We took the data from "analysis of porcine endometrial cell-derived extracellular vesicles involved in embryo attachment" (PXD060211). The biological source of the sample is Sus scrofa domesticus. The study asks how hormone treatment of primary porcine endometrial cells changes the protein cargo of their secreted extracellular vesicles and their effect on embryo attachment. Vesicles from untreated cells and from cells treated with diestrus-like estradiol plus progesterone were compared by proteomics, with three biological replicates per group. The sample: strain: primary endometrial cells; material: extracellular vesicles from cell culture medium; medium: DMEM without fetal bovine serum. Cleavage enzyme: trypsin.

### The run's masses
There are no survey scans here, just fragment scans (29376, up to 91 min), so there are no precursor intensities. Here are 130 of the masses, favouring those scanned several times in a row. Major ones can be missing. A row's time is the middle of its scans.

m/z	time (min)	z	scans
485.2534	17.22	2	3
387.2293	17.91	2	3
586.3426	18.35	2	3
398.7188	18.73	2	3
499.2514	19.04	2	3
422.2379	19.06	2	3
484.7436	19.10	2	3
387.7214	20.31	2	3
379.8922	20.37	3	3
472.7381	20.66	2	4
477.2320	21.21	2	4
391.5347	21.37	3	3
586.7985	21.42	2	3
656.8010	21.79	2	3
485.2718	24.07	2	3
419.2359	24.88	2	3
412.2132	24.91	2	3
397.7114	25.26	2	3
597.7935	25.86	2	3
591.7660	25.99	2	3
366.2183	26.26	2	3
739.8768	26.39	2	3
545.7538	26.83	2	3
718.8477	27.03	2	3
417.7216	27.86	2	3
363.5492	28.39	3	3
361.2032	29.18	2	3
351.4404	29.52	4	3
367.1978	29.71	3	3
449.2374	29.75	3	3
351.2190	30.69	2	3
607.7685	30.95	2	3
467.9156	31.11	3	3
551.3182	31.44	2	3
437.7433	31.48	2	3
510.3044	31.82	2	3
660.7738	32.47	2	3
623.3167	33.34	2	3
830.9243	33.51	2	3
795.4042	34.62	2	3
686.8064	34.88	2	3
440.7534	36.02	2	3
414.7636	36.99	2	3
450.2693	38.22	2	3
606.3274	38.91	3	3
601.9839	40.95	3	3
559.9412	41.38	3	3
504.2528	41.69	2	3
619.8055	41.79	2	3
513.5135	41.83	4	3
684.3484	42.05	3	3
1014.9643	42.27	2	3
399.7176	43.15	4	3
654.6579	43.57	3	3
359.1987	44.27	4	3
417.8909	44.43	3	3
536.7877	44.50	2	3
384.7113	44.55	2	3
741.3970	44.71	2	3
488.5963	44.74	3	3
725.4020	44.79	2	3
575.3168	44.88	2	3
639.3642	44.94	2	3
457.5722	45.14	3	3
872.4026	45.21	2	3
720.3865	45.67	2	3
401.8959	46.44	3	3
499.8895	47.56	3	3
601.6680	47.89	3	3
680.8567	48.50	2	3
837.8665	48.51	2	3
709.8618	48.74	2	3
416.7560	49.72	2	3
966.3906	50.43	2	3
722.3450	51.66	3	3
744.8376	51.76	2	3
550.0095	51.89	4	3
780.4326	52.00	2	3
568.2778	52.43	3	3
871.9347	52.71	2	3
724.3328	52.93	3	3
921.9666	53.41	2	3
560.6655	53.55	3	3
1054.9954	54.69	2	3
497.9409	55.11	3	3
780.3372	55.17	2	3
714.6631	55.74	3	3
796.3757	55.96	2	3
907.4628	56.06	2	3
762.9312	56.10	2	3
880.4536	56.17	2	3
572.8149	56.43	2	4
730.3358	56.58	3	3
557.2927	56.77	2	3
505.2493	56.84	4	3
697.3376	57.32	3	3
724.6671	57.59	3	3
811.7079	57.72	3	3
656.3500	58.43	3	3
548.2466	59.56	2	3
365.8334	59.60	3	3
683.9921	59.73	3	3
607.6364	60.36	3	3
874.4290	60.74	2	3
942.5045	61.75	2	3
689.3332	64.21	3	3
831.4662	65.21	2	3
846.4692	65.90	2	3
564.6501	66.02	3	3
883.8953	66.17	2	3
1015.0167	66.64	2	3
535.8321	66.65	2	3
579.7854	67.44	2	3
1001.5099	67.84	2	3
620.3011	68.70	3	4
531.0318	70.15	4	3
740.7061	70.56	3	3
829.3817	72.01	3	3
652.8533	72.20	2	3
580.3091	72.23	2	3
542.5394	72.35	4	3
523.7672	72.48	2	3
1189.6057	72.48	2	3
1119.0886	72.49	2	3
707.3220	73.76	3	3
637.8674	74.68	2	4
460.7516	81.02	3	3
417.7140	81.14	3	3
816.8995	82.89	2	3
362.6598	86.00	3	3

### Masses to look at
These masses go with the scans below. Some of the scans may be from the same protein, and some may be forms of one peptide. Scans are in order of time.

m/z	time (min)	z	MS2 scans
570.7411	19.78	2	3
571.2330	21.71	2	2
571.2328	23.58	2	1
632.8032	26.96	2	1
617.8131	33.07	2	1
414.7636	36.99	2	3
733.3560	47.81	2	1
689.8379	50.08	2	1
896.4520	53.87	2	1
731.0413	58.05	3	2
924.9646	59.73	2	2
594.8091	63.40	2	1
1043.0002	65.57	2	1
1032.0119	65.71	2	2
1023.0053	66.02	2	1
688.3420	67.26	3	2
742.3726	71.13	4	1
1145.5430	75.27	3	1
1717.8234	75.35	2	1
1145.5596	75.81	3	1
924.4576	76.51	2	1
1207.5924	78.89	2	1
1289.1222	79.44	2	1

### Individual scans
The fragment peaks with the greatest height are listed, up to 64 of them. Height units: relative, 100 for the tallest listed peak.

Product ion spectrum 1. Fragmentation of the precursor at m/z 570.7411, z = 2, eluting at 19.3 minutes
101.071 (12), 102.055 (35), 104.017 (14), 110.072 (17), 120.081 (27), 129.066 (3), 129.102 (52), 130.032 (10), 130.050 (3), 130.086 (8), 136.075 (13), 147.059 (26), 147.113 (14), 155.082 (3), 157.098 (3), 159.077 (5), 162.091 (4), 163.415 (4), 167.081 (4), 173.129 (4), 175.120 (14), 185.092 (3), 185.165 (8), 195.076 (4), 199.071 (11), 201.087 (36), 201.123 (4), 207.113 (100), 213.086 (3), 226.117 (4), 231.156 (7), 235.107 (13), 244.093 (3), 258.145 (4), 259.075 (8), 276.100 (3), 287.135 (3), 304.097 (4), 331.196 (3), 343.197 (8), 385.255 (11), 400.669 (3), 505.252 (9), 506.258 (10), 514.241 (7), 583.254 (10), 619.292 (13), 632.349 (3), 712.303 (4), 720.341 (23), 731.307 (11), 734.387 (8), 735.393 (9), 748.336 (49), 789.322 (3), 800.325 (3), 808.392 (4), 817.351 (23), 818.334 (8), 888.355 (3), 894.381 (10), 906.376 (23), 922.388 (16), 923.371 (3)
Possible identities: {"SFNRNEC[+71.0371]EA": "high"}
From: Ig-like domain-containing protein (A0A4X1W4H6)
Fragment annotation:
  102.055 immonium E
  120.081 immonium F
  201.087 y2-H2O
  207.113 a2
  235.107 b2
  505.252 b4
  619.292 b5
  720.341 a6
  731.307 b6-NH3
  748.336 b6
  888.355 y7-H2O
  906.376 y7
  922.388 b7

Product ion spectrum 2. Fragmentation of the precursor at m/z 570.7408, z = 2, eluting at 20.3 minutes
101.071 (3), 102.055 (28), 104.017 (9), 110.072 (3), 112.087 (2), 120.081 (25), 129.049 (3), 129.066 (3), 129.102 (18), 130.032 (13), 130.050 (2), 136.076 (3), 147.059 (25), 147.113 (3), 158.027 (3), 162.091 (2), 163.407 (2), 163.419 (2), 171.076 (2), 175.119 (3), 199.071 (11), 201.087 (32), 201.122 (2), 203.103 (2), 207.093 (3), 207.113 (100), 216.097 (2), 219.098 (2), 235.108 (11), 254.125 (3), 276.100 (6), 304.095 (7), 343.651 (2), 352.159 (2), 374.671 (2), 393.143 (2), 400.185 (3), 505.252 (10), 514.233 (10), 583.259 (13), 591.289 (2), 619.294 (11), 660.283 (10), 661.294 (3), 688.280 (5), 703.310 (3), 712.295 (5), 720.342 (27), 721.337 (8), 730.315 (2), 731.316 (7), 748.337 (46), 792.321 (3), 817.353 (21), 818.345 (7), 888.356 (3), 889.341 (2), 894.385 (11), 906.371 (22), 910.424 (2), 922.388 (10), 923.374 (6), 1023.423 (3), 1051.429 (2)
Same precursor as scan 1. The peaks in common include scan 1's b2, b4, b5, b6, b7 and y7.
Possible identities: {"SFNRNEC[+71.0371]EA": "high"}
From: Ig-like domain-containing protein (A0A4X1W4H6)
Fragment annotation:
  102.055 immonium E
  112.087 immonium R-NH3
  120.081 immonium F
  201.087 y2-H2O
  207.113 a2
  219.098 y2
  235.108 b2
  276.100 EC[+71.0371]-CO internal
  304.095 EC[+71.0371] internal
  374.671 b6++
  393.143 y3
  505.252 b4
  514.233 NRNE internal
  619.294 b5
  720.342 a6
  730.315 b6-H2O
  731.316 b6-NH3
  748.337 b6
  792.321 y6
  888.356 y7-H2O
  889.341 y7-NH3
  894.385 a7
  906.371 y7
  922.388 b7
  1023.423 a8
  1051.429 b8

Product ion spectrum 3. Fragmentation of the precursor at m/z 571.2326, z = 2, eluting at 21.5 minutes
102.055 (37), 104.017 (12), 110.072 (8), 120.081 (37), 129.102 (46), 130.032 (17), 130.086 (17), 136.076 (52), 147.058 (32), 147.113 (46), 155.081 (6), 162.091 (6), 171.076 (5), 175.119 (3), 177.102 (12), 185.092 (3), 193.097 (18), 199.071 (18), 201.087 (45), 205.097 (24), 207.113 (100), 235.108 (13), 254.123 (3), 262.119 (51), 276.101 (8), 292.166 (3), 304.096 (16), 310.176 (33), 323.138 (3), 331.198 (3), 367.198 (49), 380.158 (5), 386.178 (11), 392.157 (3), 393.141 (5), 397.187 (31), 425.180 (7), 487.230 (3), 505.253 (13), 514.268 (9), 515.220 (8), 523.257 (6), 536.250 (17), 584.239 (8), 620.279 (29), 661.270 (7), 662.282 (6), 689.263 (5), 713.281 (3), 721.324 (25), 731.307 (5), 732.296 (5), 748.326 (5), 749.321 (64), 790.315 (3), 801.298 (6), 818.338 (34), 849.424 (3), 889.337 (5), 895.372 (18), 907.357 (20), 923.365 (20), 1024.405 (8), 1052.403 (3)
Compared with scan 1, the neutral mass is about 0.98 Da heavier. The peaks in common include scan 1's b2 and b4. Moved by the same mass: scan 1's b5 to 620.279, b6 to 749.321, b7 to 923.365, y7 to 907.357.
Possible identities: {"SFNRN[+0.9840]EC[+71.0371]EA": "moderate", "SFN[+0.9840]RNEC[+71.0371]EA": "very low"}
Too few site-determining ions to place the modification firmly.
From: Ig-like domain-containing protein (A0A4X1W4H6)
Fragment annotation, taking the likeliest candidate:
  102.055 immonium E
  120.081 immonium F
  201.087 y2-H2O
  207.113 a2
  235.108 b2
  386.178 NRN[+0.9840] internal
  393.141 y3
  505.253 b4
  515.220 NRN[+0.9840]E internal
  620.279 b5
  721.324 a6
  731.307 b6-H2O
  732.296 b6-NH3
  749.321 b6
  889.337 y7-H2O
  895.372 a7
  907.357 y7
  923.365 b7
  1052.403 b8

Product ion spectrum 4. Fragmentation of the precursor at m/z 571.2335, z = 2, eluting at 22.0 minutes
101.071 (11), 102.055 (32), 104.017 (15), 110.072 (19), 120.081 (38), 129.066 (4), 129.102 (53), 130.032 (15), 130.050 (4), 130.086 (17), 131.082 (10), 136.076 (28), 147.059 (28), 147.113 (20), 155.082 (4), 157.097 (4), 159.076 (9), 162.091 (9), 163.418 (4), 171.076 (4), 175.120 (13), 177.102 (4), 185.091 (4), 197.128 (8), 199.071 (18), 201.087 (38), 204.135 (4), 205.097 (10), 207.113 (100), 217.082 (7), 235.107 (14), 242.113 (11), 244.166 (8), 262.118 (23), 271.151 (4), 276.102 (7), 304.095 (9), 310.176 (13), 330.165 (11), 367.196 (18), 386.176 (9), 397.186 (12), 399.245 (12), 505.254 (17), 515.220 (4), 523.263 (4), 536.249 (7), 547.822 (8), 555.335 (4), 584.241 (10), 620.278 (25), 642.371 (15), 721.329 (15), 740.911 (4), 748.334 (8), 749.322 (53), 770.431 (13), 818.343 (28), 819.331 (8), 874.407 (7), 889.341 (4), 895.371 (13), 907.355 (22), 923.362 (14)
Relative to scan 1, the neutral mass is about 0.98 Da heavier. Recurring here: that scan's b2 and b4. Moved by the same mass: scan 1's b5 to 620.278, b6 to 749.322, b7 to 923.362, y7 to 907.355.
Possible identities: {"SFNRN[+0.9840]EC[+71.0371]EA": "low", "SFN[+0.9840]RNEC[+71.0371]EA": "very low"}
Too few site-determining ions to place the modification firmly.
From: Ig-like domain-containing protein (A0A4X1W4H6), if the peptide is right
Fragment annotation, taking the likeliest candidate:
  102.055 immonium E
  120.081 immonium F
  201.087 y2-H2O
  207.113 a2
  235.107 b2
  386.176 NRN[+0.9840] internal
  505.254 b4
  515.220 NRN[+0.9840]E internal
  620.278 b5
  721.329 a6
  749.322 b6
  889.341 y7-H2O
  895.371 a7
  907.355 y7
  923.362 b7

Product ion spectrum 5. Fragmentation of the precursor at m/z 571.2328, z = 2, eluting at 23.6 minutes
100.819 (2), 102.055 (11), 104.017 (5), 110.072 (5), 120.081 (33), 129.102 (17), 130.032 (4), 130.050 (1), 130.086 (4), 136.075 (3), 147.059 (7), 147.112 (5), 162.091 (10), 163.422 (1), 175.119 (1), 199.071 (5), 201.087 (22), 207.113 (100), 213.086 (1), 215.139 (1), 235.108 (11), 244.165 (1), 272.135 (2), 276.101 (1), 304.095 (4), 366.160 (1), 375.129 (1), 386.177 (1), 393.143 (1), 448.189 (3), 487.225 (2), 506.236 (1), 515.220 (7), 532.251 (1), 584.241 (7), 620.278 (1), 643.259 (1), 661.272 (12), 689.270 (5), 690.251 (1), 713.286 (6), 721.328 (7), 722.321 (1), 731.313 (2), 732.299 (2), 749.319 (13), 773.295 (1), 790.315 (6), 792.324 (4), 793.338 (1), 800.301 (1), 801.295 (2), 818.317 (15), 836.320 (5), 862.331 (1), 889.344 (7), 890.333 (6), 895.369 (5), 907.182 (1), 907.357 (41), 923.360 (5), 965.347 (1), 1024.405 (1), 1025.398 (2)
Against scan 1, the neutral mass is about 0.98 Da heavier. The peaks in common include scan 1's b2. Moved by the same mass: scan 1's b4 to 506.236, b5 to 620.278, b6 to 749.319, b7 to 923.360, y7 to 907.357.
Possible identities: {"SFN[+0.9840]RNEC[+71.0371]EA": "high"}
From: Ig-like domain-containing protein (A0A4X1W4H6)
Fragment annotation:
  102.055 immonium E
  120.081 immonium F
  201.087 y2-H2O
  207.113 a2
  235.108 b2
  272.135 N[+0.9840]R internal
  276.101 EC[+71.0371]-CO internal
  304.095 EC[+71.0371] internal
  366.160 b6-H2O++
  375.129 y3-H2O
  386.177 N[+0.9840]RN internal
  393.143 y3
  506.236 b4
  515.220 N[+0.9840]RNE internal
  620.278 b5
  721.328 a6
  731.313 b6-H2O
  732.299 b6-NH3
  749.319 b6
  792.324 y6
  889.344 y7-H2O
  890.333 y7-NH3
  895.369 a7
  907.357 y7
  923.360 b7

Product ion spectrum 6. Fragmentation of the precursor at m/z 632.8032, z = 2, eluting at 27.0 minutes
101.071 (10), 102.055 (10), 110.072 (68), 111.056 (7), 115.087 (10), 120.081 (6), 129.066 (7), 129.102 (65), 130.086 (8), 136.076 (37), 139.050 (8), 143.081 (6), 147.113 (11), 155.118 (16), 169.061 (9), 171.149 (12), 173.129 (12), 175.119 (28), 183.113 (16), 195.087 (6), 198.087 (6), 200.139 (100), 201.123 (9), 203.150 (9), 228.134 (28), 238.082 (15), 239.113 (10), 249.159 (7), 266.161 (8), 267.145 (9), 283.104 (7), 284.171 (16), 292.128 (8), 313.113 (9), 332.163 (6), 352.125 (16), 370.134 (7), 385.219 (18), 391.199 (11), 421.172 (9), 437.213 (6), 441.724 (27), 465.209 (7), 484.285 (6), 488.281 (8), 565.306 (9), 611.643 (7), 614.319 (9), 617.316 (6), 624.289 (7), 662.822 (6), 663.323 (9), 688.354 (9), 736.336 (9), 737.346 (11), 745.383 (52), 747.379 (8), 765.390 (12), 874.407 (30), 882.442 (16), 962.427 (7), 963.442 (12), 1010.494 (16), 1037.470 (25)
Possible identities: {"NLYSC[+71.0371]EVTHK": "high"}
From: Ig-like domain-containing protein (A0A4X1W4H6)
Fragment annotation:
  102.055 immonium E
  110.072 immonium H
  129.102 y1-H2O
  130.086 y1-NH3
  136.076 immonium Y
  147.113 y1
  200.139 a2
  228.134 b2
  266.161 y2-H2O
  267.145 y2-NH3
  284.171 y2
  385.219 y3
  391.199 b3
  484.285 y4
  624.289 precursor-NH3++
  874.407 y7
  1037.470 y8

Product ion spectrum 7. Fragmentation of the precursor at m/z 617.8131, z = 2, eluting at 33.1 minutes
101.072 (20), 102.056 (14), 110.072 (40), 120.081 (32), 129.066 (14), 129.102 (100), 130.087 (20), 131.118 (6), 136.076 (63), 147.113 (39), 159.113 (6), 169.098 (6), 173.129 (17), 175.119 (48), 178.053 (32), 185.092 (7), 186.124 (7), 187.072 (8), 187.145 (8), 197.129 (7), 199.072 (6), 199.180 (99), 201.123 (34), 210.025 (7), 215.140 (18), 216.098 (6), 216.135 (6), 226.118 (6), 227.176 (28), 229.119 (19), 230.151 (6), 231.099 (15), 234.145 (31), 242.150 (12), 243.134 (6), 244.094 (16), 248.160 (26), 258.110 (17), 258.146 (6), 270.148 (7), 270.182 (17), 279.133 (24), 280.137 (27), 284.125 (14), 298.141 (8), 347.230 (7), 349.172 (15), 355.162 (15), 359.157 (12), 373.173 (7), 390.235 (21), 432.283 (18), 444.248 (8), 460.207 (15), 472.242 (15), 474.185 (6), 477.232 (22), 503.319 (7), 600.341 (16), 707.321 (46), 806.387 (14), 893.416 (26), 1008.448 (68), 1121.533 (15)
Possible identities: {"ILDSVTEQDSK": "very high"}
From: Ig-like domain-containing protein (A0A4X1W4H6)
Fragment annotation:
  101.072 immonium Q
  102.056 immonium E
  129.102 y1-H2O
  130.087 y1-NH3
  147.113 y1
  199.180 a2
  216.135 y2-H2O
  227.176 b2
  234.145 y2
  349.172 y3
  359.157 TEQ internal
  460.207 y4-NH3
  474.185 TEQD internal
  477.232 y4
  707.321 y6
  806.387 y7
  893.416 y8
  1008.448 y9
  1121.533 y10

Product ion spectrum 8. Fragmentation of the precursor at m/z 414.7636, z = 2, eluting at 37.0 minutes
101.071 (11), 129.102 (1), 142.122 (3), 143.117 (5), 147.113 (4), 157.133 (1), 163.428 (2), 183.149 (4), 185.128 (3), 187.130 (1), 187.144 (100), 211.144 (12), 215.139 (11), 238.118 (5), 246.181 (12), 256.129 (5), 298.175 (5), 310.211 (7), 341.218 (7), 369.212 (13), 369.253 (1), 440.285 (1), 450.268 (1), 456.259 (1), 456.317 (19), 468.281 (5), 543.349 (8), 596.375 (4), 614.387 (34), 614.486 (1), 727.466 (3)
Possible identities: {"TLASPLVK": "very high"}
From: Ig-like domain-containing protein (A0A4X1W4H6)
Fragment annotation:
  129.102 y1-H2O
  147.113 y1
  157.133 LA-CO internal
  183.149 PL-CO internal
  185.128 LA internal
  187.144 a2
  211.144 PL internal
  215.139 b2
  238.118 ASP-H2O internal
  246.181 y2
  256.129 ASP internal
  298.175 SPL internal
  310.211 PLV internal
  369.212 LASP internal
  456.317 y4
  543.349 y5
  596.375 y6-H2O
  614.387 y6
  727.466 y7

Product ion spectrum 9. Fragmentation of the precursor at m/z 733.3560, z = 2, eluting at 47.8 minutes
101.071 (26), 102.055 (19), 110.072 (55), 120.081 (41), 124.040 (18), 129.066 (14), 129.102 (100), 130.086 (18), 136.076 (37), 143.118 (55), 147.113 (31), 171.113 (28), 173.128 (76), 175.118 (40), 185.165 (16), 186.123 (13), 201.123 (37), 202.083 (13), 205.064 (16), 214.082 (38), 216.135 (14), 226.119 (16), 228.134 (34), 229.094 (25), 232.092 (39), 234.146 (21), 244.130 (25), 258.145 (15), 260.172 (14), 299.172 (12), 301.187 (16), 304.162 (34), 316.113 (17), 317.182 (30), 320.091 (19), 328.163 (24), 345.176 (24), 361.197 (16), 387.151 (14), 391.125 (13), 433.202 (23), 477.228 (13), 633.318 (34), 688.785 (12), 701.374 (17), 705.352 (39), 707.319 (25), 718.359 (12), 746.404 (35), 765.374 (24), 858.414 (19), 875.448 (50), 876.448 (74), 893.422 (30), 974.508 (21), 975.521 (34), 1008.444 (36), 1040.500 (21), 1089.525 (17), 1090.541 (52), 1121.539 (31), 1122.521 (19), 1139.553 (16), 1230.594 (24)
Compared with scan 7, the neutral mass is about 231.09 Da heavier. Recurring here: that scan's y1, y2, y4, y6, y8, y9 and y10.
Possible identities: {"SSGILDSVTEQDSK": "very high"}
From: Ig-like domain-containing protein (A0A4X1W4H6)
Fragment annotation:
  101.071 immonium Q
  102.055 immonium E
  129.102 y1-H2O
  130.086 y1-NH3
  147.113 y1
  214.082 b3-H2O
  216.135 y2-H2O
  232.092 b3
  234.146 y2
  317.182 a4
  345.176 b4
  477.228 y4
  707.319 y6
  893.422 y8
  1008.444 y9
  1121.539 y10

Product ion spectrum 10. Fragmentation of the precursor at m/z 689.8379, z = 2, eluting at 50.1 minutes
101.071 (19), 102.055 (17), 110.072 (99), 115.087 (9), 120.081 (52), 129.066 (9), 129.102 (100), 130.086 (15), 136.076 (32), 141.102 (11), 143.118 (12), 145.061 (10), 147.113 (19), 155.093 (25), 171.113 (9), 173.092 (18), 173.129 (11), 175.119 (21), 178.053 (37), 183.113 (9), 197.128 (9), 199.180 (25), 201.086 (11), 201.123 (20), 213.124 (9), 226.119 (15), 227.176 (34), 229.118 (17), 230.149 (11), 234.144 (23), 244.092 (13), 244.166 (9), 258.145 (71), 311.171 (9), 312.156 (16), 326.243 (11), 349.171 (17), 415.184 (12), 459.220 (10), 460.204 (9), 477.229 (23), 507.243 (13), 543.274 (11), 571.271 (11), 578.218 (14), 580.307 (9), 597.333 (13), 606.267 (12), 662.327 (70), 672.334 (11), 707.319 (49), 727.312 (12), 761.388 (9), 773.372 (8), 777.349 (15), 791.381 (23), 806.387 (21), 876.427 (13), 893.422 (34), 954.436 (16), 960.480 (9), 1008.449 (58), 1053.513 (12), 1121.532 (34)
Compared with scan 9, the neutral mass is about 87.04 Da lighter. Recurring here: scan 9's y1, y2, y4, y6, y8, y9 and y10. Moved by the same mass: that scan's b3 to 145.061 (b2 here), b4 to 258.145 (b3 here).
Possible identities: {"SGILDSVTEQDSK": "very high"}
From: Ig-like domain-containing protein (A0A4X1W4H6)
Fragment annotation:
  101.071 immonium Q
  102.055 immonium E
  129.102 y1-H2O
  130.086 y1-NH3
  145.061 b2
  147.113 y1
  230.149 a3
  234.144 y2
  258.145 b3
  349.171 y3
  459.220 y4-H2O
  460.204 y4-NH3
  477.229 y4
  606.267 y5
  707.319 y6
  806.387 y7
  893.422 y8
  1008.449 y9
  1121.532 y10

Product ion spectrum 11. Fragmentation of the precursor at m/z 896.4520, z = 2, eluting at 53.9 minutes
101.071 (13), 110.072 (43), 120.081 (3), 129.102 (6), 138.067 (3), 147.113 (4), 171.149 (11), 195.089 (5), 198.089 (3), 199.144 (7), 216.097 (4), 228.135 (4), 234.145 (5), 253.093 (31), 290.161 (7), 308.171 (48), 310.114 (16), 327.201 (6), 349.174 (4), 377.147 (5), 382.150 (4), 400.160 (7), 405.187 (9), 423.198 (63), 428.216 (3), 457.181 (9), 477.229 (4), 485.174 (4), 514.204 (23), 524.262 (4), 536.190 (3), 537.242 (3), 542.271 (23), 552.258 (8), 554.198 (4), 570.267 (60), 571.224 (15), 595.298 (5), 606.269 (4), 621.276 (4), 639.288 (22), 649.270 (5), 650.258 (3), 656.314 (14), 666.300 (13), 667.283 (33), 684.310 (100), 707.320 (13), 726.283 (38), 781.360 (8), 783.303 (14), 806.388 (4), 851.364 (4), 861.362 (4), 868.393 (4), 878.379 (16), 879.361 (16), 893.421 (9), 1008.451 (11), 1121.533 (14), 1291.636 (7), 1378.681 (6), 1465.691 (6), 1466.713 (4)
Against scan 9, the neutral mass is about 326.19 Da heavier. The peaks in common include scan 9's y1, y2, y4, y6, y8, y9 and y10.
Possible identities: {"VVQSSGILDSVTEQDSK": "high"}
From: Ig-like domain-containing protein (A0A4X1W4H6)
Fragment annotation:
  101.071 immonium Q
  129.102 y1-H2O
  147.113 y1
  171.149 a2
  199.144 b2
  234.145 y2
  327.201 b3
  349.174 y3
  477.229 y4
  552.258 y10-H2O++
  606.269 y5
  707.320 y6
  806.388 y7
  893.421 y8
  1008.451 y9
  1121.533 y10
  1291.636 y12
  1378.681 y13
  1465.691 y14

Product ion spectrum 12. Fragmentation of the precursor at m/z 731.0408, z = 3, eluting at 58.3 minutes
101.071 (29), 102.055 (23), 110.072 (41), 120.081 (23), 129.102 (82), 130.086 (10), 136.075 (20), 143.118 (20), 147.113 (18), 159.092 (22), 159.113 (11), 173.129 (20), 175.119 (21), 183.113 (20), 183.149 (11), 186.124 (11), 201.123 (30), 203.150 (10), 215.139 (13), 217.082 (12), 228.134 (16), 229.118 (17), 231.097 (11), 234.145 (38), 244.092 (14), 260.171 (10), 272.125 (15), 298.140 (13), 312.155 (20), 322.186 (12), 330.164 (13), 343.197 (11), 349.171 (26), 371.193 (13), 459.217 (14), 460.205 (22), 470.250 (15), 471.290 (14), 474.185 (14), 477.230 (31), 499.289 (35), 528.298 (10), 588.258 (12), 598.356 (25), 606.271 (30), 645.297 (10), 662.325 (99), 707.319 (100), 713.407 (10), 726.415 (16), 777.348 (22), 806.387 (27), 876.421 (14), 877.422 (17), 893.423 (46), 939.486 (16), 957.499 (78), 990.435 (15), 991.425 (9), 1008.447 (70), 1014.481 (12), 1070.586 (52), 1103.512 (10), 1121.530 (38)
Relative to scan 11, this peptide measures about 399.21 Da heavier. Recurring here: that scan's y3, y4, y5, y6, y7, y8, y9 and y10. Moved by the same mass: scan 11's b2 to 598.356 (b6 here), b3 to 726.415 (b7 here).
Possible identities: {"KVDGVVQSSGILDSVTEQDSK": "very high"}
From: Ig-like domain-containing protein (A0A4X1W4H6)
Fragment annotation:
  101.071 immonium Q
  102.055 immonium E
  129.102 y1-H2O
  130.086 y1-NH3
  147.113 y1
  173.129 VT-CO internal
  183.113 VT-H2O internal
  201.123 VT internal
  228.134 VQ internal
  229.118 LD internal
  231.097 TE internal
  234.145 y2
  244.092 QD internal
  272.125 VDG internal
  312.155 VTE-H2O internal
  330.164 VTE internal
  343.197 b3
  349.171 y3
  371.193 VDGV internal
  459.217 y4-H2O
  460.205 y4-NH3
  470.250 b10-H2O++
  471.290 a5
  474.185 TEQD internal
  477.230 y4
  499.289 b5
  588.258 y5-H2O
  598.356 b6
  606.271 y5
  707.319 y6
  726.415 b7
  806.387 y7
  893.423 y8
  939.486 b10-H2O
  957.499 b10
  990.435 y9-H2O
  991.425 y9-NH3
  1008.447 y9
  1070.586 b11
  1103.512 y10-H2O
  1121.530 y10

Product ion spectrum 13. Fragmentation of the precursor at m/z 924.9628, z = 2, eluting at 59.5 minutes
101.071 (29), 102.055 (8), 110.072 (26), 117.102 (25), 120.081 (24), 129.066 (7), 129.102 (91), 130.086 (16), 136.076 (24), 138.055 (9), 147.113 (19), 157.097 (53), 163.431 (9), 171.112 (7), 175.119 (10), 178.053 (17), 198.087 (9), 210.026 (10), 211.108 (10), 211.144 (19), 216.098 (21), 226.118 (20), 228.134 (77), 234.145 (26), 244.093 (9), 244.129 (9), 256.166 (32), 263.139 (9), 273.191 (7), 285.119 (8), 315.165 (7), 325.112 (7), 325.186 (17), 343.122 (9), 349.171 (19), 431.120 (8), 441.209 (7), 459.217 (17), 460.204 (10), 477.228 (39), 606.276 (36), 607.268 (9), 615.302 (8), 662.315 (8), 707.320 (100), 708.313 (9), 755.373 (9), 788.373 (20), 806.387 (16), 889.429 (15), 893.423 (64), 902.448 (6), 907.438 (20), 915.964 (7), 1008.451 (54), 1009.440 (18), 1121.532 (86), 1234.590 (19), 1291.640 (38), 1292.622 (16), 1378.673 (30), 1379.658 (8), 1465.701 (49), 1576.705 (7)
Compared with scan 11, this peptide measures about 57.02 Da heavier. Shared peaks include scan 11's y6, y7, y8, y9, y10, y12, y13 and y14. Moved by the same mass: scan 11's b2 to 256.166 (b3 here).
Possible identities: {"GVVQSSGILDSVTEQDSK": "very high"}
From: Ig-like domain-containing protein (A0A4X1W4H6)
Fragment annotation:
  101.071 immonium Q
  102.055 immonium E
  129.102 a2
  130.086 y1-NH3
  147.113 y1
  157.097 b2
  171.112 GI internal
  198.087 QS-H2O internal
  216.098 QS internal
  228.134 VQ internal
  234.145 y2
  244.093 QD internal
  256.166 b3
  315.165 VQS internal
  349.171 y3
  459.217 y4-H2O
  460.204 y4-NH3
  477.228 y4
  606.276 y5
  615.302 b7
  707.320 y6
  788.373 y7-H2O
  806.387 y7
  893.423 y8
  915.964 precursor-H2O++
  1008.451 y9
  1121.532 y10
  1291.640 y12
  1378.673 y13
  1465.701 y14

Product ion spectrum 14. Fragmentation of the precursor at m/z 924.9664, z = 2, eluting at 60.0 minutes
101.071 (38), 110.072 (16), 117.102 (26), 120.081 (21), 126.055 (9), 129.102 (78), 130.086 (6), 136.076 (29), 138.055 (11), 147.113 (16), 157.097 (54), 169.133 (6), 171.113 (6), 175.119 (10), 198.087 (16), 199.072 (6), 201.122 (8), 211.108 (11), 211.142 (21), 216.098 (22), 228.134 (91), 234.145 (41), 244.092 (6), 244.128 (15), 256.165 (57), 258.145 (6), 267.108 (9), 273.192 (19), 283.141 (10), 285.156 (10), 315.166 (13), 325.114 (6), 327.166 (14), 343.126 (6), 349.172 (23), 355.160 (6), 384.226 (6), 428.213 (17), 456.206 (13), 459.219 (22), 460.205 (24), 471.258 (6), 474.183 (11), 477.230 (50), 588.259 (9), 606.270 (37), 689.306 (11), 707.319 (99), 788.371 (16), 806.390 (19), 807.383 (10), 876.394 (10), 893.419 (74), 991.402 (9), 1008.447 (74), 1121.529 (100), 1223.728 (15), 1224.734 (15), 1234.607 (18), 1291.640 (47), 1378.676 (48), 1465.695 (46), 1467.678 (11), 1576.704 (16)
The same precursor as scan 13. The peaks in common include scan 13's y6, y7, y8, y9, y10, y12, y13 and y14.
Possible identities: {"GVVQSSGILDSVTEQDSK": "very high"}
From: Ig-like domain-containing protein (A0A4X1W4H6)
Fragment annotation:
  101.071 immonium Q
  129.102 a2
  130.086 y1-NH3
  147.113 y1
  157.097 b2
  171.113 GI internal
  198.087 QS-H2O internal
  201.122 VT internal
  216.098 QS internal
  228.134 VQ internal
  234.145 y2
  244.092 QD internal
  256.165 b3
  258.145 SGI internal
  315.166 VQS internal
  349.172 y3
  384.226 b4
  459.219 y4-H2O
  460.205 y4-NH3
  471.258 b5
  474.183 TEQD internal
  477.230 y4
  588.259 y5-H2O
  606.270 y5
  689.306 y6-H2O
  707.319 y6
  788.371 y7-H2O
  806.390 y7
  876.394 y8-NH3
  893.419 y8
  1008.447 y9
  1121.529 y10
  1234.607 y11
  1291.640 y12
  1378.676 y13
  1465.695 y14

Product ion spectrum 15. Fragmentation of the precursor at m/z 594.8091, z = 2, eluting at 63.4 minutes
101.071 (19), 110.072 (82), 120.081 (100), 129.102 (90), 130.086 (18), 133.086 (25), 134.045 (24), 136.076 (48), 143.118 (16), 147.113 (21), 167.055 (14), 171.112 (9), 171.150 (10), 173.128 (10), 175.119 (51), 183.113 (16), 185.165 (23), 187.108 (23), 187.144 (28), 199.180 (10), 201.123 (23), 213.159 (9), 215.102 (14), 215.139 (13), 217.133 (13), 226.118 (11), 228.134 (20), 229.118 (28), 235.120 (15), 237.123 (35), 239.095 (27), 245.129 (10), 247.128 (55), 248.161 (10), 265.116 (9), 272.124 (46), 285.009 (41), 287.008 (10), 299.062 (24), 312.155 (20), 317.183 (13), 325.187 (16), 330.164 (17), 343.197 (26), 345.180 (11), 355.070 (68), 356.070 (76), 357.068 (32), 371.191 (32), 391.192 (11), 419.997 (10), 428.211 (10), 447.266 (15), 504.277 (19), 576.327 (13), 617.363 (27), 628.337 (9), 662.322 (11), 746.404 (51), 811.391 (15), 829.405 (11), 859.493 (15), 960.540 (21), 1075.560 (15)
Possible identities: {"VDGVVQSSGILD": "very high"}
From: Ig-like domain-containing protein (A0A4X1W4H6)
Fragment annotation:
  101.071 immonium Q
  134.045 y1
  187.108 a2
  215.102 b2
  229.118 y2-H2O
  247.128 y2
  272.124 b3
  343.197 a4
  371.191 b4
  811.391 b9-H2O
  829.405 b9

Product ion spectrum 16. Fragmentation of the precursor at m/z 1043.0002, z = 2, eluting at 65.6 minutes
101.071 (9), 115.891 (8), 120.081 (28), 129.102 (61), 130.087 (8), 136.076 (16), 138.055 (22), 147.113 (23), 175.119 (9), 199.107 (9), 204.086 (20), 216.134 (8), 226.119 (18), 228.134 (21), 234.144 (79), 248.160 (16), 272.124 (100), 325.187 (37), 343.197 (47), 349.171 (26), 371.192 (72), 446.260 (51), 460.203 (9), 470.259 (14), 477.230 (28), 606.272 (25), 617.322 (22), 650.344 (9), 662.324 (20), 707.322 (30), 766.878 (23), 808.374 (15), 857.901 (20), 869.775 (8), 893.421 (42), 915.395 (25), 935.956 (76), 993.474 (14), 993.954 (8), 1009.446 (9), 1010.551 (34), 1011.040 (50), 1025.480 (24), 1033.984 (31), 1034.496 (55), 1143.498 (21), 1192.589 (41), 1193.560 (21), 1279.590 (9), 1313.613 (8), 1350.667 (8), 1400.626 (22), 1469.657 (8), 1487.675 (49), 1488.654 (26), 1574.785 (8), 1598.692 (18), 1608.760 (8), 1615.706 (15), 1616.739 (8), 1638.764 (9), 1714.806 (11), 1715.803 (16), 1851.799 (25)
Compared with scan 12, this peptide measures about 106.11 Da lighter. Recurring here: that scan's y1, y2, y3, y4, y5, y6 and y8.
Possible identities: {"VDGVVQSSGILDSVTEQDSK with a sodium ion in place of a proton (+21.982 Da); the site is not settled": "high"}
From: Ig-like domain-containing protein (A0A4X1W4H6)
Fragment annotation:
  101.071 immonium Q
  129.102 y1-H2O
  130.087 y1-NH3
  147.113 y1
  216.134 y2-H2O
  228.134 VQ internal
  234.144 y2
  272.124 b3
  343.197 a4
  349.171 y3
  371.192 b4
  460.203 y4-NH3
  470.259 b5
  477.230 y4
  606.272 y5
  707.322 y6
  808.374 y15++
  857.901 y16++
  893.421 y8
  935.956 y18++
  993.474 y19++
  1033.984 precursor-H2O++
  1034.496 precursor-NH3++
  1143.498 y10
  1192.589 b12
  1279.590 b13
  1313.613 y12
  1400.626 y13
  1469.657 y14-H2O
  1487.675 y14
  1598.692 y15-NH3
  1608.760 b16
  1714.806 y16
  1715.803 y16 M+1

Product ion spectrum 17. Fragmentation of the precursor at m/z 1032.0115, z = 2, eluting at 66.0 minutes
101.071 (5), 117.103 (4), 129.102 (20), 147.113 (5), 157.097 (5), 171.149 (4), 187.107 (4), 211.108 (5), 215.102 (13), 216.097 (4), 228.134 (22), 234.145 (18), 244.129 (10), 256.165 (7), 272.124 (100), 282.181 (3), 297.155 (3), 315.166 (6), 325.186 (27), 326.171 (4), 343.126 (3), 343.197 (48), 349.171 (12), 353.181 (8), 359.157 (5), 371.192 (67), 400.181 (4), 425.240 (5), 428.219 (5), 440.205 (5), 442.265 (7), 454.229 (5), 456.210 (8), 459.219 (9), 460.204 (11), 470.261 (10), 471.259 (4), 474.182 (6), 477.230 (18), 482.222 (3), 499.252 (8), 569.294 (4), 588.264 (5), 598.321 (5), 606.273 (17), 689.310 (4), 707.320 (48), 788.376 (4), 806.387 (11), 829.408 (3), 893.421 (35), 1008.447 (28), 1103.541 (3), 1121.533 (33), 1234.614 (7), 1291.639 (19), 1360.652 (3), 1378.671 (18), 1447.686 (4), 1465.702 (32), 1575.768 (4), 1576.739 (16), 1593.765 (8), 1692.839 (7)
Relative to scan 16, the neutral mass is about 21.98 Da lighter. The peaks in common include scan 16's b5, y1, y2, y3, y4, y5, y6 and y8. Shifted by that mass: scan 16's y10 to 1121.533, y12 to 1291.639, y13 to 1378.671, y14 to 1465.702, y16 to 1692.839.
Possible identities: {"VDGVVQSSGILDSVTEQDSK": "very high"}
From: Ig-like domain-containing protein (A0A4X1W4H6)
Fragment annotation:
  101.071 immonium Q
  129.102 y1-H2O
  147.113 y1
  157.097 GV internal
  187.107 a2
  215.102 b2
  216.097 QS internal
  228.134 VQ internal
  234.145 y2
  244.129 a3
  256.165 GVV internal
  272.124 b3
  297.155 VQS-H2O internal
  315.166 VQS internal
  343.197 a4
  349.171 y3
  353.181 b4-H2O
  359.157 TEQ internal
  371.192 b4
  442.265 a5
  459.219 y4-H2O
  460.204 y4-NH3
  470.261 b5
  474.182 TEQD internal
  477.230 y4
  588.264 y5-H2O
  598.321 b6
  606.273 y5
  689.310 y6-H2O
  707.320 y6
  788.376 y7-H2O
  806.387 y7
  829.408 b9
  893.421 y8
  1008.447 y9
  1121.533 y10
  1234.614 y11
  1291.639 y12
  1360.652 y13-H2O
  1378.671 y13
  1447.686 y14-H2O
  1465.702 y14
  1576.739 y15-NH3
  1593.765 y15
  1692.839 y16

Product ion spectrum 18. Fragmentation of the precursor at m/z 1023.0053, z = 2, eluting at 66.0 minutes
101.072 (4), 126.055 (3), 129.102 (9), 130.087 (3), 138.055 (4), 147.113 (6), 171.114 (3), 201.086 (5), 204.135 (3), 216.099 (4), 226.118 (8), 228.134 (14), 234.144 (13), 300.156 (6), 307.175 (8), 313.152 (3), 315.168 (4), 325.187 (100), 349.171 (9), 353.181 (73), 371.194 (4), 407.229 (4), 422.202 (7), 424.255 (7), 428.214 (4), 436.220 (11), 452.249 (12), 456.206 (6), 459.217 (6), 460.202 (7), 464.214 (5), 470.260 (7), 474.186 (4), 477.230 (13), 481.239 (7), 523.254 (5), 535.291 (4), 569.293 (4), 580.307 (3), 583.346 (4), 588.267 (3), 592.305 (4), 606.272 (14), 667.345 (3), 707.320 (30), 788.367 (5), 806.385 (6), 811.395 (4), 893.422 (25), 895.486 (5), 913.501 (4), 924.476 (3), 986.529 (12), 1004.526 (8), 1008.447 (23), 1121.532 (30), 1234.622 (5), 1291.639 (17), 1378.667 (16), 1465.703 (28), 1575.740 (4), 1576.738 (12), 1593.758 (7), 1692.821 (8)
Against scan 17, the neutral mass is about 18.01 Da lighter. Recurring here: scan 17's y9, y10, y11, y12, y13, y14, y15 and y16. Shifted by that mass: that scan's b4 to 353.181, b5 to 452.249, b6 to 580.307, b9 to 811.395.
Possible identities: {"VD(-18.01)GVVQSSGILDSVTEQDSK": "high"}
From: Ig-like domain-containing protein (A0A4X1W4H6)
Fragment annotation:
  101.072 immonium Q
  129.102 y1-H2O
  130.087 y1-NH3
  147.113 y1
  171.114 GI internal
  216.099 QS internal
  226.118 a3
  228.134 VQ internal
  234.144 y2
  315.168 VQS internal
  325.187 a4
  349.171 y3
  353.181 b4
  424.255 a5
  452.249 b5
  459.217 y4-H2O
  460.202 y4-NH3
  474.186 TEQD internal
  477.230 y4
  580.307 b6
  588.267 y5-H2O
  606.272 y5
  667.345 b7
  707.320 y6
  806.385 y7
  811.395 b9
  893.422 y8
  924.476 b10
  1008.447 y9
  1121.532 y10
  1234.622 y11
  1291.639 y12
  1378.667 y13
  1465.703 y14
  1575.740 y15-H2O
  1576.738 y15-NH3
  1593.758 y15
  1692.821 y16

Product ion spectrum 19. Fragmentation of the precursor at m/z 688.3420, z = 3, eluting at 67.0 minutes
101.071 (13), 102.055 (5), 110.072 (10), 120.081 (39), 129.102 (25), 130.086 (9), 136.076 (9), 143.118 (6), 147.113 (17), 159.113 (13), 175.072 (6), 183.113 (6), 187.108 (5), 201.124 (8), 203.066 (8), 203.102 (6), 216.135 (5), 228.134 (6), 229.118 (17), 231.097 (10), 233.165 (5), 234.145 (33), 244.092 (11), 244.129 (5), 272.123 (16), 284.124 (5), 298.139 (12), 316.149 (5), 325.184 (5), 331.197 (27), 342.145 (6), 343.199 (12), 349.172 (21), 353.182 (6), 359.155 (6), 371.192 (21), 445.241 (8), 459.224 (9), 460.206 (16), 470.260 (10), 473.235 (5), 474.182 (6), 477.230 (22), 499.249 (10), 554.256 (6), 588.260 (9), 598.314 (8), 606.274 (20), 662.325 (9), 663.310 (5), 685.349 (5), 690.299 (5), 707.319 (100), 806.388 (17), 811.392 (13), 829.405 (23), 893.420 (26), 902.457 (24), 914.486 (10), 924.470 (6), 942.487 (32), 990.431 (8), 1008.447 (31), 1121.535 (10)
Same neutral mass as scan 17, in a different charge state. The peaks in common include scan 17's y3, y4, y5, y6, y7, y8, y9 and y10.
Possible identities: {"VDGVVQSSGILDSVTEQDSK": "very high"}
From: Ig-like domain-containing protein (A0A4X1W4H6)
Fragment annotation:
  101.071 immonium Q
  102.055 immonium E
  129.102 y1-H2O
  130.086 y1-NH3
  147.113 y1
  175.072 SS internal
  183.113 VT-H2O internal
  187.108 a2
  201.124 VT internal
  203.066 DS internal
  203.102 TE-CO internal
  216.135 y2-H2O
  228.134 VQ internal
  229.118 LD internal
  231.097 TE internal
  234.145 y2
  244.092 QD internal
  244.129 a3
  272.123 b3
  298.139 LDS-H2O internal
  316.149 LDS internal
  343.199 a4
  349.172 y3
  353.182 b4-H2O
  359.155 TEQ internal
  371.192 b4
  459.224 y4-H2O
  460.206 y4-NH3
  470.260 b5
  474.182 TEQD internal
  477.230 y4
  588.260 y5-H2O
  598.314 b6
  606.274 y5
  685.349 b7
  690.299 y6-NH3
  707.319 y6
  806.388 y7
  811.392 b9-H2O
  829.405 b9
  893.420 y8
  924.470 b10-H2O
  942.487 b10
  990.431 y9-H2O
  1008.447 y9
  1121.535 y10

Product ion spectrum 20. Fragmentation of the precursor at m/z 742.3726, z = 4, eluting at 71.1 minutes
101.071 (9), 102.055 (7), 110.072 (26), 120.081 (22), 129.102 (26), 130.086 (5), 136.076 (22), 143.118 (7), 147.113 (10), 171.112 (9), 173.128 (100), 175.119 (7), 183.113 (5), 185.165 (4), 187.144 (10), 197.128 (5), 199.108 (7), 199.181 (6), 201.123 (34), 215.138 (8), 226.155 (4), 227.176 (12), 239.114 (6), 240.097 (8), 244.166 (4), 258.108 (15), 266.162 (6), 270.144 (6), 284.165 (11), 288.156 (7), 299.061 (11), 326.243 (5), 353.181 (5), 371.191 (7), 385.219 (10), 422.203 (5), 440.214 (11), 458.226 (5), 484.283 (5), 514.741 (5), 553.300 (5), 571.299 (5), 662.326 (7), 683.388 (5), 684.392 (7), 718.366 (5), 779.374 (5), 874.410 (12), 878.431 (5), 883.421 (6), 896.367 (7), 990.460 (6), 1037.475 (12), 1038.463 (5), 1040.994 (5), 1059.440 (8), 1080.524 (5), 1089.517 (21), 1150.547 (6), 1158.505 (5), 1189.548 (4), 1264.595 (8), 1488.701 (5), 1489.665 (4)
Compared with scan 6, the neutral mass is about 1701.87 Da heavier. Shared peaks include that scan's y1, y3, y4, y7 and y8.
Possible identities: {"SLSSTLSLPTSQYLSHNLYSC[+71.0371]EVTHK": "high"}
From: Ig-like domain-containing protein (A0A4X1W4H6)
Fragment annotation:
  101.071 immonium Q
  102.055 immonium E
  110.072 immonium H
  129.102 y1-H2O
  130.086 y1-NH3
  136.076 immonium Y
  147.113 y1
  171.112 PT-CO internal
  173.128 a2
  183.113 b2-H2O
  187.144 TL-CO internal
  197.128 TL-H2O internal
  199.108 PT internal
  201.123 b2
  215.138 TL internal
  239.114 TH internal
  266.162 y2-H2O
  270.144 b3-H2O
  288.156 b3
  385.219 y3
  422.203 y10+++
  458.226 b5-H2O
  484.283 y4
  571.299 b6-H2O
  874.410 y7
  990.460 y16++
  1037.475 y8
  1040.994 y17++
  1080.524 y18-H2O++
  1089.517 y18++
  1150.547 y9
  1264.595 y10
  1488.701 y12

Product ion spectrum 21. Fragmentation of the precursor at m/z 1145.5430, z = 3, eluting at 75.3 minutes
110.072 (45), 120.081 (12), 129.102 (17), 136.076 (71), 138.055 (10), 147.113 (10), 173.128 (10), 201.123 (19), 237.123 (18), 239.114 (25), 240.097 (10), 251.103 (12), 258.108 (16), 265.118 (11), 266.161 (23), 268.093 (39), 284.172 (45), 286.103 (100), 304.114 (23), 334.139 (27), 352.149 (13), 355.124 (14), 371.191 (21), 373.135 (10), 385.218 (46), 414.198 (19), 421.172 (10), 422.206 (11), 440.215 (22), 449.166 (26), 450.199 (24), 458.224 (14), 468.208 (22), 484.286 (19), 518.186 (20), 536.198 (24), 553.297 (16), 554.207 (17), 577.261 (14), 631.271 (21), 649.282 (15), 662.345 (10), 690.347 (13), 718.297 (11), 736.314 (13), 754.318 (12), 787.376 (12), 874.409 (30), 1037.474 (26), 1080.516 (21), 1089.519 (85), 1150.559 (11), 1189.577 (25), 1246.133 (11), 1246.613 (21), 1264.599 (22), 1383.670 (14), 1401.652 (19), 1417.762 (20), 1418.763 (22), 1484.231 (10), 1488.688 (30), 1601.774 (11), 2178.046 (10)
Possible identities: {"DSTYSLSSTLSLPTSQYLSHNLYSC[+71.0371]EVTHK with an M+2 precursor": "high"}
From: Ig-like domain-containing protein (A0A4X1W4H6)
Fragment annotation:
  110.072 immonium H
  129.102 y1-H2O
  136.076 immonium Y
  147.113 y1
  173.128 SL-CO internal
  201.123 SL internal
  237.123 TY-CO internal
  239.114 TH internal
  251.103 YS internal
  265.118 TY internal
  266.161 y2-H2O
  284.172 y2
  286.103 b3-H2O
  304.114 b3
  334.139 STY-H2O internal
  352.149 STY internal
  385.218 y3
  414.198 PTSQ internal
  449.166 b4-H2O
  484.286 y4
  536.198 b5-H2O
  554.207 b5
  577.261 PTSQY internal
  649.282 b6-H2O
  690.347 PTSQYL internal
  736.314 b7-H2O
  754.318 b7
  787.376 y6
  874.409 y7
  1037.474 y8
  1080.516 y18-H2O++
  1089.519 y18++
  1150.559 y9
  1189.577 y20++
  1264.599 y10
  1383.670 y24++
  1401.652 y11
  1488.688 y12
  1601.774 y13
  2178.046 y18

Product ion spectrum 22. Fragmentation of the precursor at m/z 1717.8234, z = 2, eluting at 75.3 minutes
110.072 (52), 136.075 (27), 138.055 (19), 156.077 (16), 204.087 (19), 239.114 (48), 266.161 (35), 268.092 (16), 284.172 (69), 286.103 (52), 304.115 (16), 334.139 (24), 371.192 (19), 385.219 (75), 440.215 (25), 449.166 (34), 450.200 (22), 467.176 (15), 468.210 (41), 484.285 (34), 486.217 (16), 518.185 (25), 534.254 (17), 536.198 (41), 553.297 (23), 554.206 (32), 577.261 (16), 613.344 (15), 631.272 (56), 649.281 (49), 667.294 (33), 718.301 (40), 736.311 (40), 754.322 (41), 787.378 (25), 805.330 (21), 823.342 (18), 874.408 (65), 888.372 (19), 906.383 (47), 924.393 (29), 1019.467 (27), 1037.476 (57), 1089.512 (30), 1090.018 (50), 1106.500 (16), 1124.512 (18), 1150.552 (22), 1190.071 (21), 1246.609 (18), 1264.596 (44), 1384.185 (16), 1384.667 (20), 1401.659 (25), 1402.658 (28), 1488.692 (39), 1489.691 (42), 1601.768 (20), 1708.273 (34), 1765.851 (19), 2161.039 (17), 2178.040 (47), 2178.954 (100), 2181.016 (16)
Possible identities: {"DSTYSLSSTLSLPTSQYLSHNLYSC[+71.0371]EVTHK with an M+2 precursor": "high"}
From: Ig-like domain-containing protein (A0A4X1W4H6)
Fragment annotation:
  110.072 immonium H
  136.075 immonium Y
  239.114 TH internal
  266.161 y2-H2O
  284.172 y2
  286.103 b3-H2O
  304.115 b3
  385.219 y3
  449.166 b4-H2O
  467.176 b4
  484.285 y4
  536.198 b5-H2O
  554.206 b5
  577.261 PTSQY internal
  649.281 b6-H2O
  667.294 b6
  736.311 b7-H2O
  754.322 b7
  787.378 y6
  823.342 b8-H2O
  874.408 y7
  924.393 b9-H2O
  1019.467 y8-H2O
  1037.476 y8
  1089.512 y18++
  1090.018 y18++ M+1
  1124.512 b11-H2O
  1150.552 y9
  1190.071 b22-NH3++
  1264.596 y10
  1401.659 y11
  1402.658 y11 M+1
  1488.692 y12
  1489.691 y12 M+1
  1601.768 y13
  2178.040 y18

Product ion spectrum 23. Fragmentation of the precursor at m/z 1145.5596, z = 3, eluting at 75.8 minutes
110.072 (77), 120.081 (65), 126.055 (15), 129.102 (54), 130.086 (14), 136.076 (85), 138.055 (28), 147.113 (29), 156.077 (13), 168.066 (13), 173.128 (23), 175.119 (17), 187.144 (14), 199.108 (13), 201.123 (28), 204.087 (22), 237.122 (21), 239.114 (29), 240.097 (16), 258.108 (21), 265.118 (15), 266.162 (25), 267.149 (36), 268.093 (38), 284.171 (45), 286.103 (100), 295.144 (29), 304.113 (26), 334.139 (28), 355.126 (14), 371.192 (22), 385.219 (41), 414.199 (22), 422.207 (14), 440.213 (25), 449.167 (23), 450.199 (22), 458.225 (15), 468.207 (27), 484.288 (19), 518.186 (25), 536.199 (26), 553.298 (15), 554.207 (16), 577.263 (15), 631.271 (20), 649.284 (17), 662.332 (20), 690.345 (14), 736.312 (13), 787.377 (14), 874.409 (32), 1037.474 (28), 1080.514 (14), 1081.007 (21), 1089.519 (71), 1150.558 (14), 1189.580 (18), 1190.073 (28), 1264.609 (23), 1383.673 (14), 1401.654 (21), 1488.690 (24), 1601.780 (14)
Possible identities: {"DSTYSLSSTLSLPTSQYLSHNLYSC[+71.0371]EVTHK with an M+2 precursor": "high"}
From: Ig-like domain-containing protein (A0A4X1W4H6)
Fragment annotation:
  110.072 immonium H
  129.102 y1-H2O
  130.086 y1-NH3
  136.076 immonium Y
  147.113 y1
  173.128 SL-CO internal
  199.108 PT internal
  201.123 SL internal
  237.122 TY-CO internal
  239.114 TH internal
  265.118 TY internal
  266.162 y2-H2O
  267.149 y2-NH3
  284.171 y2
  286.103 b3-H2O
  304.113 b3
  385.219 y3
  414.199 PTSQ internal
  449.167 b4-H2O
  484.288 y4
  536.199 b5-H2O
  554.207 b5
  577.263 PTSQY internal
  649.284 b6-H2O
  690.345 PTSQYL internal
  736.312 b7-H2O
  787.377 y6
  874.409 y7
  1037.474 y8
  1080.514 y18-H2O++
  1081.007 y18-NH3++
  1089.519 y18++
  1150.558 y9
  1189.580 y20++
  1190.073 b22-NH3++
  1264.609 y10
  1383.673 y24++
  1401.654 y11
  1488.690 y12
  1601.780 y13

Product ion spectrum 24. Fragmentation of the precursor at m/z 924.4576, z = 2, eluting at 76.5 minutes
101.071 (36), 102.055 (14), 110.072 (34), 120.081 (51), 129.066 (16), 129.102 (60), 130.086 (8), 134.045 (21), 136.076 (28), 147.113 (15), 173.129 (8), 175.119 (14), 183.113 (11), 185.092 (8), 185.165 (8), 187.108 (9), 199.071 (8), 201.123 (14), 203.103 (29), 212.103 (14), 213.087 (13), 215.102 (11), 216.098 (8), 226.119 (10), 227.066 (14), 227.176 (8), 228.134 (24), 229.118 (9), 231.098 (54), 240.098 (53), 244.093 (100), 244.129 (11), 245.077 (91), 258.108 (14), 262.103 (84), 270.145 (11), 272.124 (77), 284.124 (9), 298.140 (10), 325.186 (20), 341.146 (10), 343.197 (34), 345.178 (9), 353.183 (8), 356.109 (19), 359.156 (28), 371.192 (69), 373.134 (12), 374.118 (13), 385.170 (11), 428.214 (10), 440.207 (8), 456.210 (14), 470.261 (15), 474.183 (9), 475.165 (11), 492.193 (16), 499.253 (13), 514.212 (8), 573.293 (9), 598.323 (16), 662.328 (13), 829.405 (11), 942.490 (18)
Relative to scan 19, the neutral mass is about 215.10 Da lighter. The peaks in common include that scan's b3, b4, b5, b6, b9 and b10.
Possible identities: {"VDGVVQSSGILDSVTEQD": "high"}
From: Ig-like domain-containing protein (A0A4X1W4H6)
Fragment annotation:
  101.071 immonium Q
  102.055 immonium E
  134.045 y1
  173.129 VT-CO internal
  183.113 VT-H2O internal
  187.108 a2
  201.123 VT internal
  203.103 TE-CO internal
  213.087 TE-H2O internal
  215.102 b2
  216.098 QS internal
  227.176 IL internal
  228.134 VQ internal
  229.118 LD internal
  231.098 TE internal
  240.098 EQ-H2O internal
  244.093 y2-H2O
  244.129 a3
  245.077 y2-NH3
  258.108 EQ internal
  262.103 y2
  272.124 b3
  341.146 TEQ-H2O internal
  343.197 a4
  345.178 SSGI internal
  353.183 b4-H2O
  359.156 TEQ internal
  371.192 b4
  373.134 y3-H2O
  374.118 y3-NH3
  470.261 b5
  474.183 y4-H2O
  475.165 y4-NH3
  492.193 y4
  598.323 b6
  829.405 b9
  942.490 b10

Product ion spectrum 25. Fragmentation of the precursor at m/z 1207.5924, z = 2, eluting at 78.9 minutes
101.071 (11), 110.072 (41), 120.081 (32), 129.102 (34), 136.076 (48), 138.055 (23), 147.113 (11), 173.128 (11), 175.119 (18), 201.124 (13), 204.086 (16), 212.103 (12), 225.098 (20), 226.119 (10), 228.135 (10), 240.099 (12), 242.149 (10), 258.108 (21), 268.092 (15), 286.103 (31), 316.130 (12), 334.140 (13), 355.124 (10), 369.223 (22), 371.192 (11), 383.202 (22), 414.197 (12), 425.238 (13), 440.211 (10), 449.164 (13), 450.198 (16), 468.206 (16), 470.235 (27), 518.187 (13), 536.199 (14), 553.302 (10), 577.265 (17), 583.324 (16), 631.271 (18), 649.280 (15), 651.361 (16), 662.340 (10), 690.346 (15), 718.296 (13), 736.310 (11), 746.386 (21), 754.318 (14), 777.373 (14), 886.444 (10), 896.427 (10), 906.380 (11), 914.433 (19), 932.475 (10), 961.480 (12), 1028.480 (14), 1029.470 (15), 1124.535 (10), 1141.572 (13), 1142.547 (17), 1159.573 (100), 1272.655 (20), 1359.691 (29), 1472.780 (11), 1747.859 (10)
Possible identities: {"DSTYSLSSTLSLPTSQYLSHNL": "very high"}
From: Ig-like domain-containing protein (A0A4X1W4H6)
Fragment annotation:
  101.071 immonium Q
  110.072 immonium H
  136.076 immonium Y
  173.128 SL-CO internal
  201.124 SL internal
  225.098 SH internal
  228.135 y2-H2O
  286.103 b3-H2O
  383.202 y3
  414.197 PTSQ internal
  449.164 b4-H2O
  470.235 y4
  536.199 b5-H2O
  577.265 PTSQY internal
  583.324 y5
  649.280 b6-H2O
  690.346 PTSQYL internal
  736.310 b7-H2O
  746.386 y6
  754.318 b7
  961.480 y8
  1141.572 y10-H2O
  1142.547 y10-NH3
  1159.573 y10
  1272.655 y11
  1359.691 y12
  1472.780 y13
  1747.859 y16

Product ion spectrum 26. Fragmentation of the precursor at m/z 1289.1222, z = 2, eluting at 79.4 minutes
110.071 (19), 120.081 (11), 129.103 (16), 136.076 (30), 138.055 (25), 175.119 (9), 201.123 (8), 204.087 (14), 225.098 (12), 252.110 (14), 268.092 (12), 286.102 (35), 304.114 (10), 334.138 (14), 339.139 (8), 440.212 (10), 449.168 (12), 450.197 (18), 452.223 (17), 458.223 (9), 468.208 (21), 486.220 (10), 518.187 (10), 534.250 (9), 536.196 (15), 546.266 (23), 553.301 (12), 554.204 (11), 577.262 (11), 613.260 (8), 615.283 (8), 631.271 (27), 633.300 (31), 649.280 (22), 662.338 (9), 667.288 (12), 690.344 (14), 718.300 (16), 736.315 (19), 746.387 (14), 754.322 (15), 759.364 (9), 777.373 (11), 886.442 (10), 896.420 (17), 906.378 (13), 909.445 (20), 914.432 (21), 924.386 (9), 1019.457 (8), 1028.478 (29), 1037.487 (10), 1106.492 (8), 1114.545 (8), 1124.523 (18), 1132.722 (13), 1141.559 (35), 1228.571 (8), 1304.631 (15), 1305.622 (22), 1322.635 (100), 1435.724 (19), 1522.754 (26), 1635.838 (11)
Relative to scan 25, this peptide measures about 163.06 Da heavier. The peaks in common include that scan's b7. Shifted by that mass: scan 25's y3 to 546.266 (y4 here), y4 to 633.300 (y5 here), y5 to 746.387 (y6 here), y6 to 909.445 (y7 here), y8 to 1124.523 (y9 here).
Possible identities: {"DSTYSLSSTLSLPTSQYLSHNLY": "very high"}
From: Ig-like domain-containing protein (A0A4X1W4H6)
Fragment annotation:
  110.071 immonium H
  136.076 immonium Y
  201.123 SL internal
  225.098 SH internal
  252.110 HN internal
  286.102 b3-H2O
  304.114 b3
  339.139 SHN internal
  449.168 b4-H2O
  452.223 LSHN internal
  536.196 b5-H2O
  546.266 y4
  554.204 b5
  577.262 PTSQY internal
  615.283 y5-H2O
  633.300 y5
  649.280 b6-H2O
  667.288 b6
  690.344 PTSQYL internal
  736.315 b7-H2O
  746.387 y6
  754.322 b7
  909.445 y7
  924.386 b9-H2O
  1037.487 y8
  1124.523 y9
  1304.631 y11-H2O
  1305.622 y11-NH3
  1322.635 y11
  1435.724 y12
  1522.754 y13
  1635.838 y14

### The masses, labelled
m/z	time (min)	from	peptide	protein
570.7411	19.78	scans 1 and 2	SFNRNEC[+71.0371]EA	Ig-like domain-containing protein (A0A4X1W4H6)
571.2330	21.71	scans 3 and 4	SFNRN[+0.9840]EC[+71.0371]EA (site uncertain)	Ig-like domain-containing protein (A0A4X1W4H6)
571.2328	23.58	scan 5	SFN[+0.9840]RNEC[+71.0371]EA	Ig-like domain-containing protein (A0A4X1W4H6)
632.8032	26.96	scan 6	NLYSC[+71.0371]EVTHK	Ig-like domain-containing protein (A0A4X1W4H6)
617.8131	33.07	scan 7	ILDSVTEQDSK	Ig-like domain-containing protein (A0A4X1W4H6)
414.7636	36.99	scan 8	TLASPLVK	Ig-like domain-containing protein (A0A4X1W4H6)
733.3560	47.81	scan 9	SSGILDSVTEQDSK	Ig-like domain-containing protein (A0A4X1W4H6)
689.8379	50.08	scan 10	SGILDSVTEQDSK	Ig-like domain-containing protein (A0A4X1W4H6)
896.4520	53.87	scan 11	VVQSSGILDSVTEQDSK	Ig-like domain-containing protein (A0A4X1W4H6)
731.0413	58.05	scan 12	KVDGVVQSSGILDSVTEQDSK	Ig-like domain-containing protein (A0A4X1W4H6)
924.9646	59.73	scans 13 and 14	GVVQSSGILDSVTEQDSK	Ig-like domain-containing protein (A0A4X1W4H6)
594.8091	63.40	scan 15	VDGVVQSSGILD	Ig-like domain-containing protein (A0A4X1W4H6)
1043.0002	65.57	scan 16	VDGVVQSSGILDSVTEQDSK with a sodium ion in place of a proton (+21.982 Da) (unlocalised)	Ig-like domain-containing protein (A0A4X1W4H6)
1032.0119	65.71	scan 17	VDGVVQSSGILDSVTEQDSK	Ig-like domain-containing protein (A0A4X1W4H6)
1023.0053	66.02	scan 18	VD(-18.01)GVVQSSGILDSVTEQDSK	Ig-like domain-containing protein (A0A4X1W4H6)
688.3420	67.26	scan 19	VDGVVQSSGILDSVTEQDSK	Ig-like domain-containing protein (A0A4X1W4H6)
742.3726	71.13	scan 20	SLSSTLSLPTSQYLSHNLYSC[+71.0371]EVTHK	Ig-like domain-containing protein (A0A4X1W4H6)
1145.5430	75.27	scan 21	DSTYSLSSTLSLPTSQYLSHNLYSC[+71.0371]EVTHK with an M+2 precursor	Ig-like domain-containing protein (A0A4X1W4H6)
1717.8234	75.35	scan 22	DSTYSLSSTLSLPTSQYLSHNLYSC[+71.0371]EVTHK with an M+2 precursor	Ig-like domain-containing protein (A0A4X1W4H6)
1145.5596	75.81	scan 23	DSTYSLSSTLSLPTSQYLSHNLYSC[+71.0371]EVTHK with an M+2 precursor	Ig-like domain-containing protein (A0A4X1W4H6)
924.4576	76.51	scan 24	VDGVVQSSGILDSVTEQD	Ig-like domain-containing protein (A0A4X1W4H6)
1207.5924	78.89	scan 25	DSTYSLSSTLSLPTSQYLSHNL	Ig-like domain-containing protein (A0A4X1W4H6)
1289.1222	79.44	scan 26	DSTYSLSSTLSLPTSQYLSHNLY	Ig-like domain-containing protein (A0A4X1W4H6)

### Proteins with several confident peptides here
- Scans 1, 2, 3, 5, 6, 7, 8, 9, 10, 11, 12, 13, 14, 15, 16, 17, 18, 19, 20, 21, 22, 23, 24, 25 and 26: 16 peptides of Ig-like domain-containing protein (A0A4X1W4H6). These scans cover residues 172-239 of its 239 residues. Scan 4 may belong here too.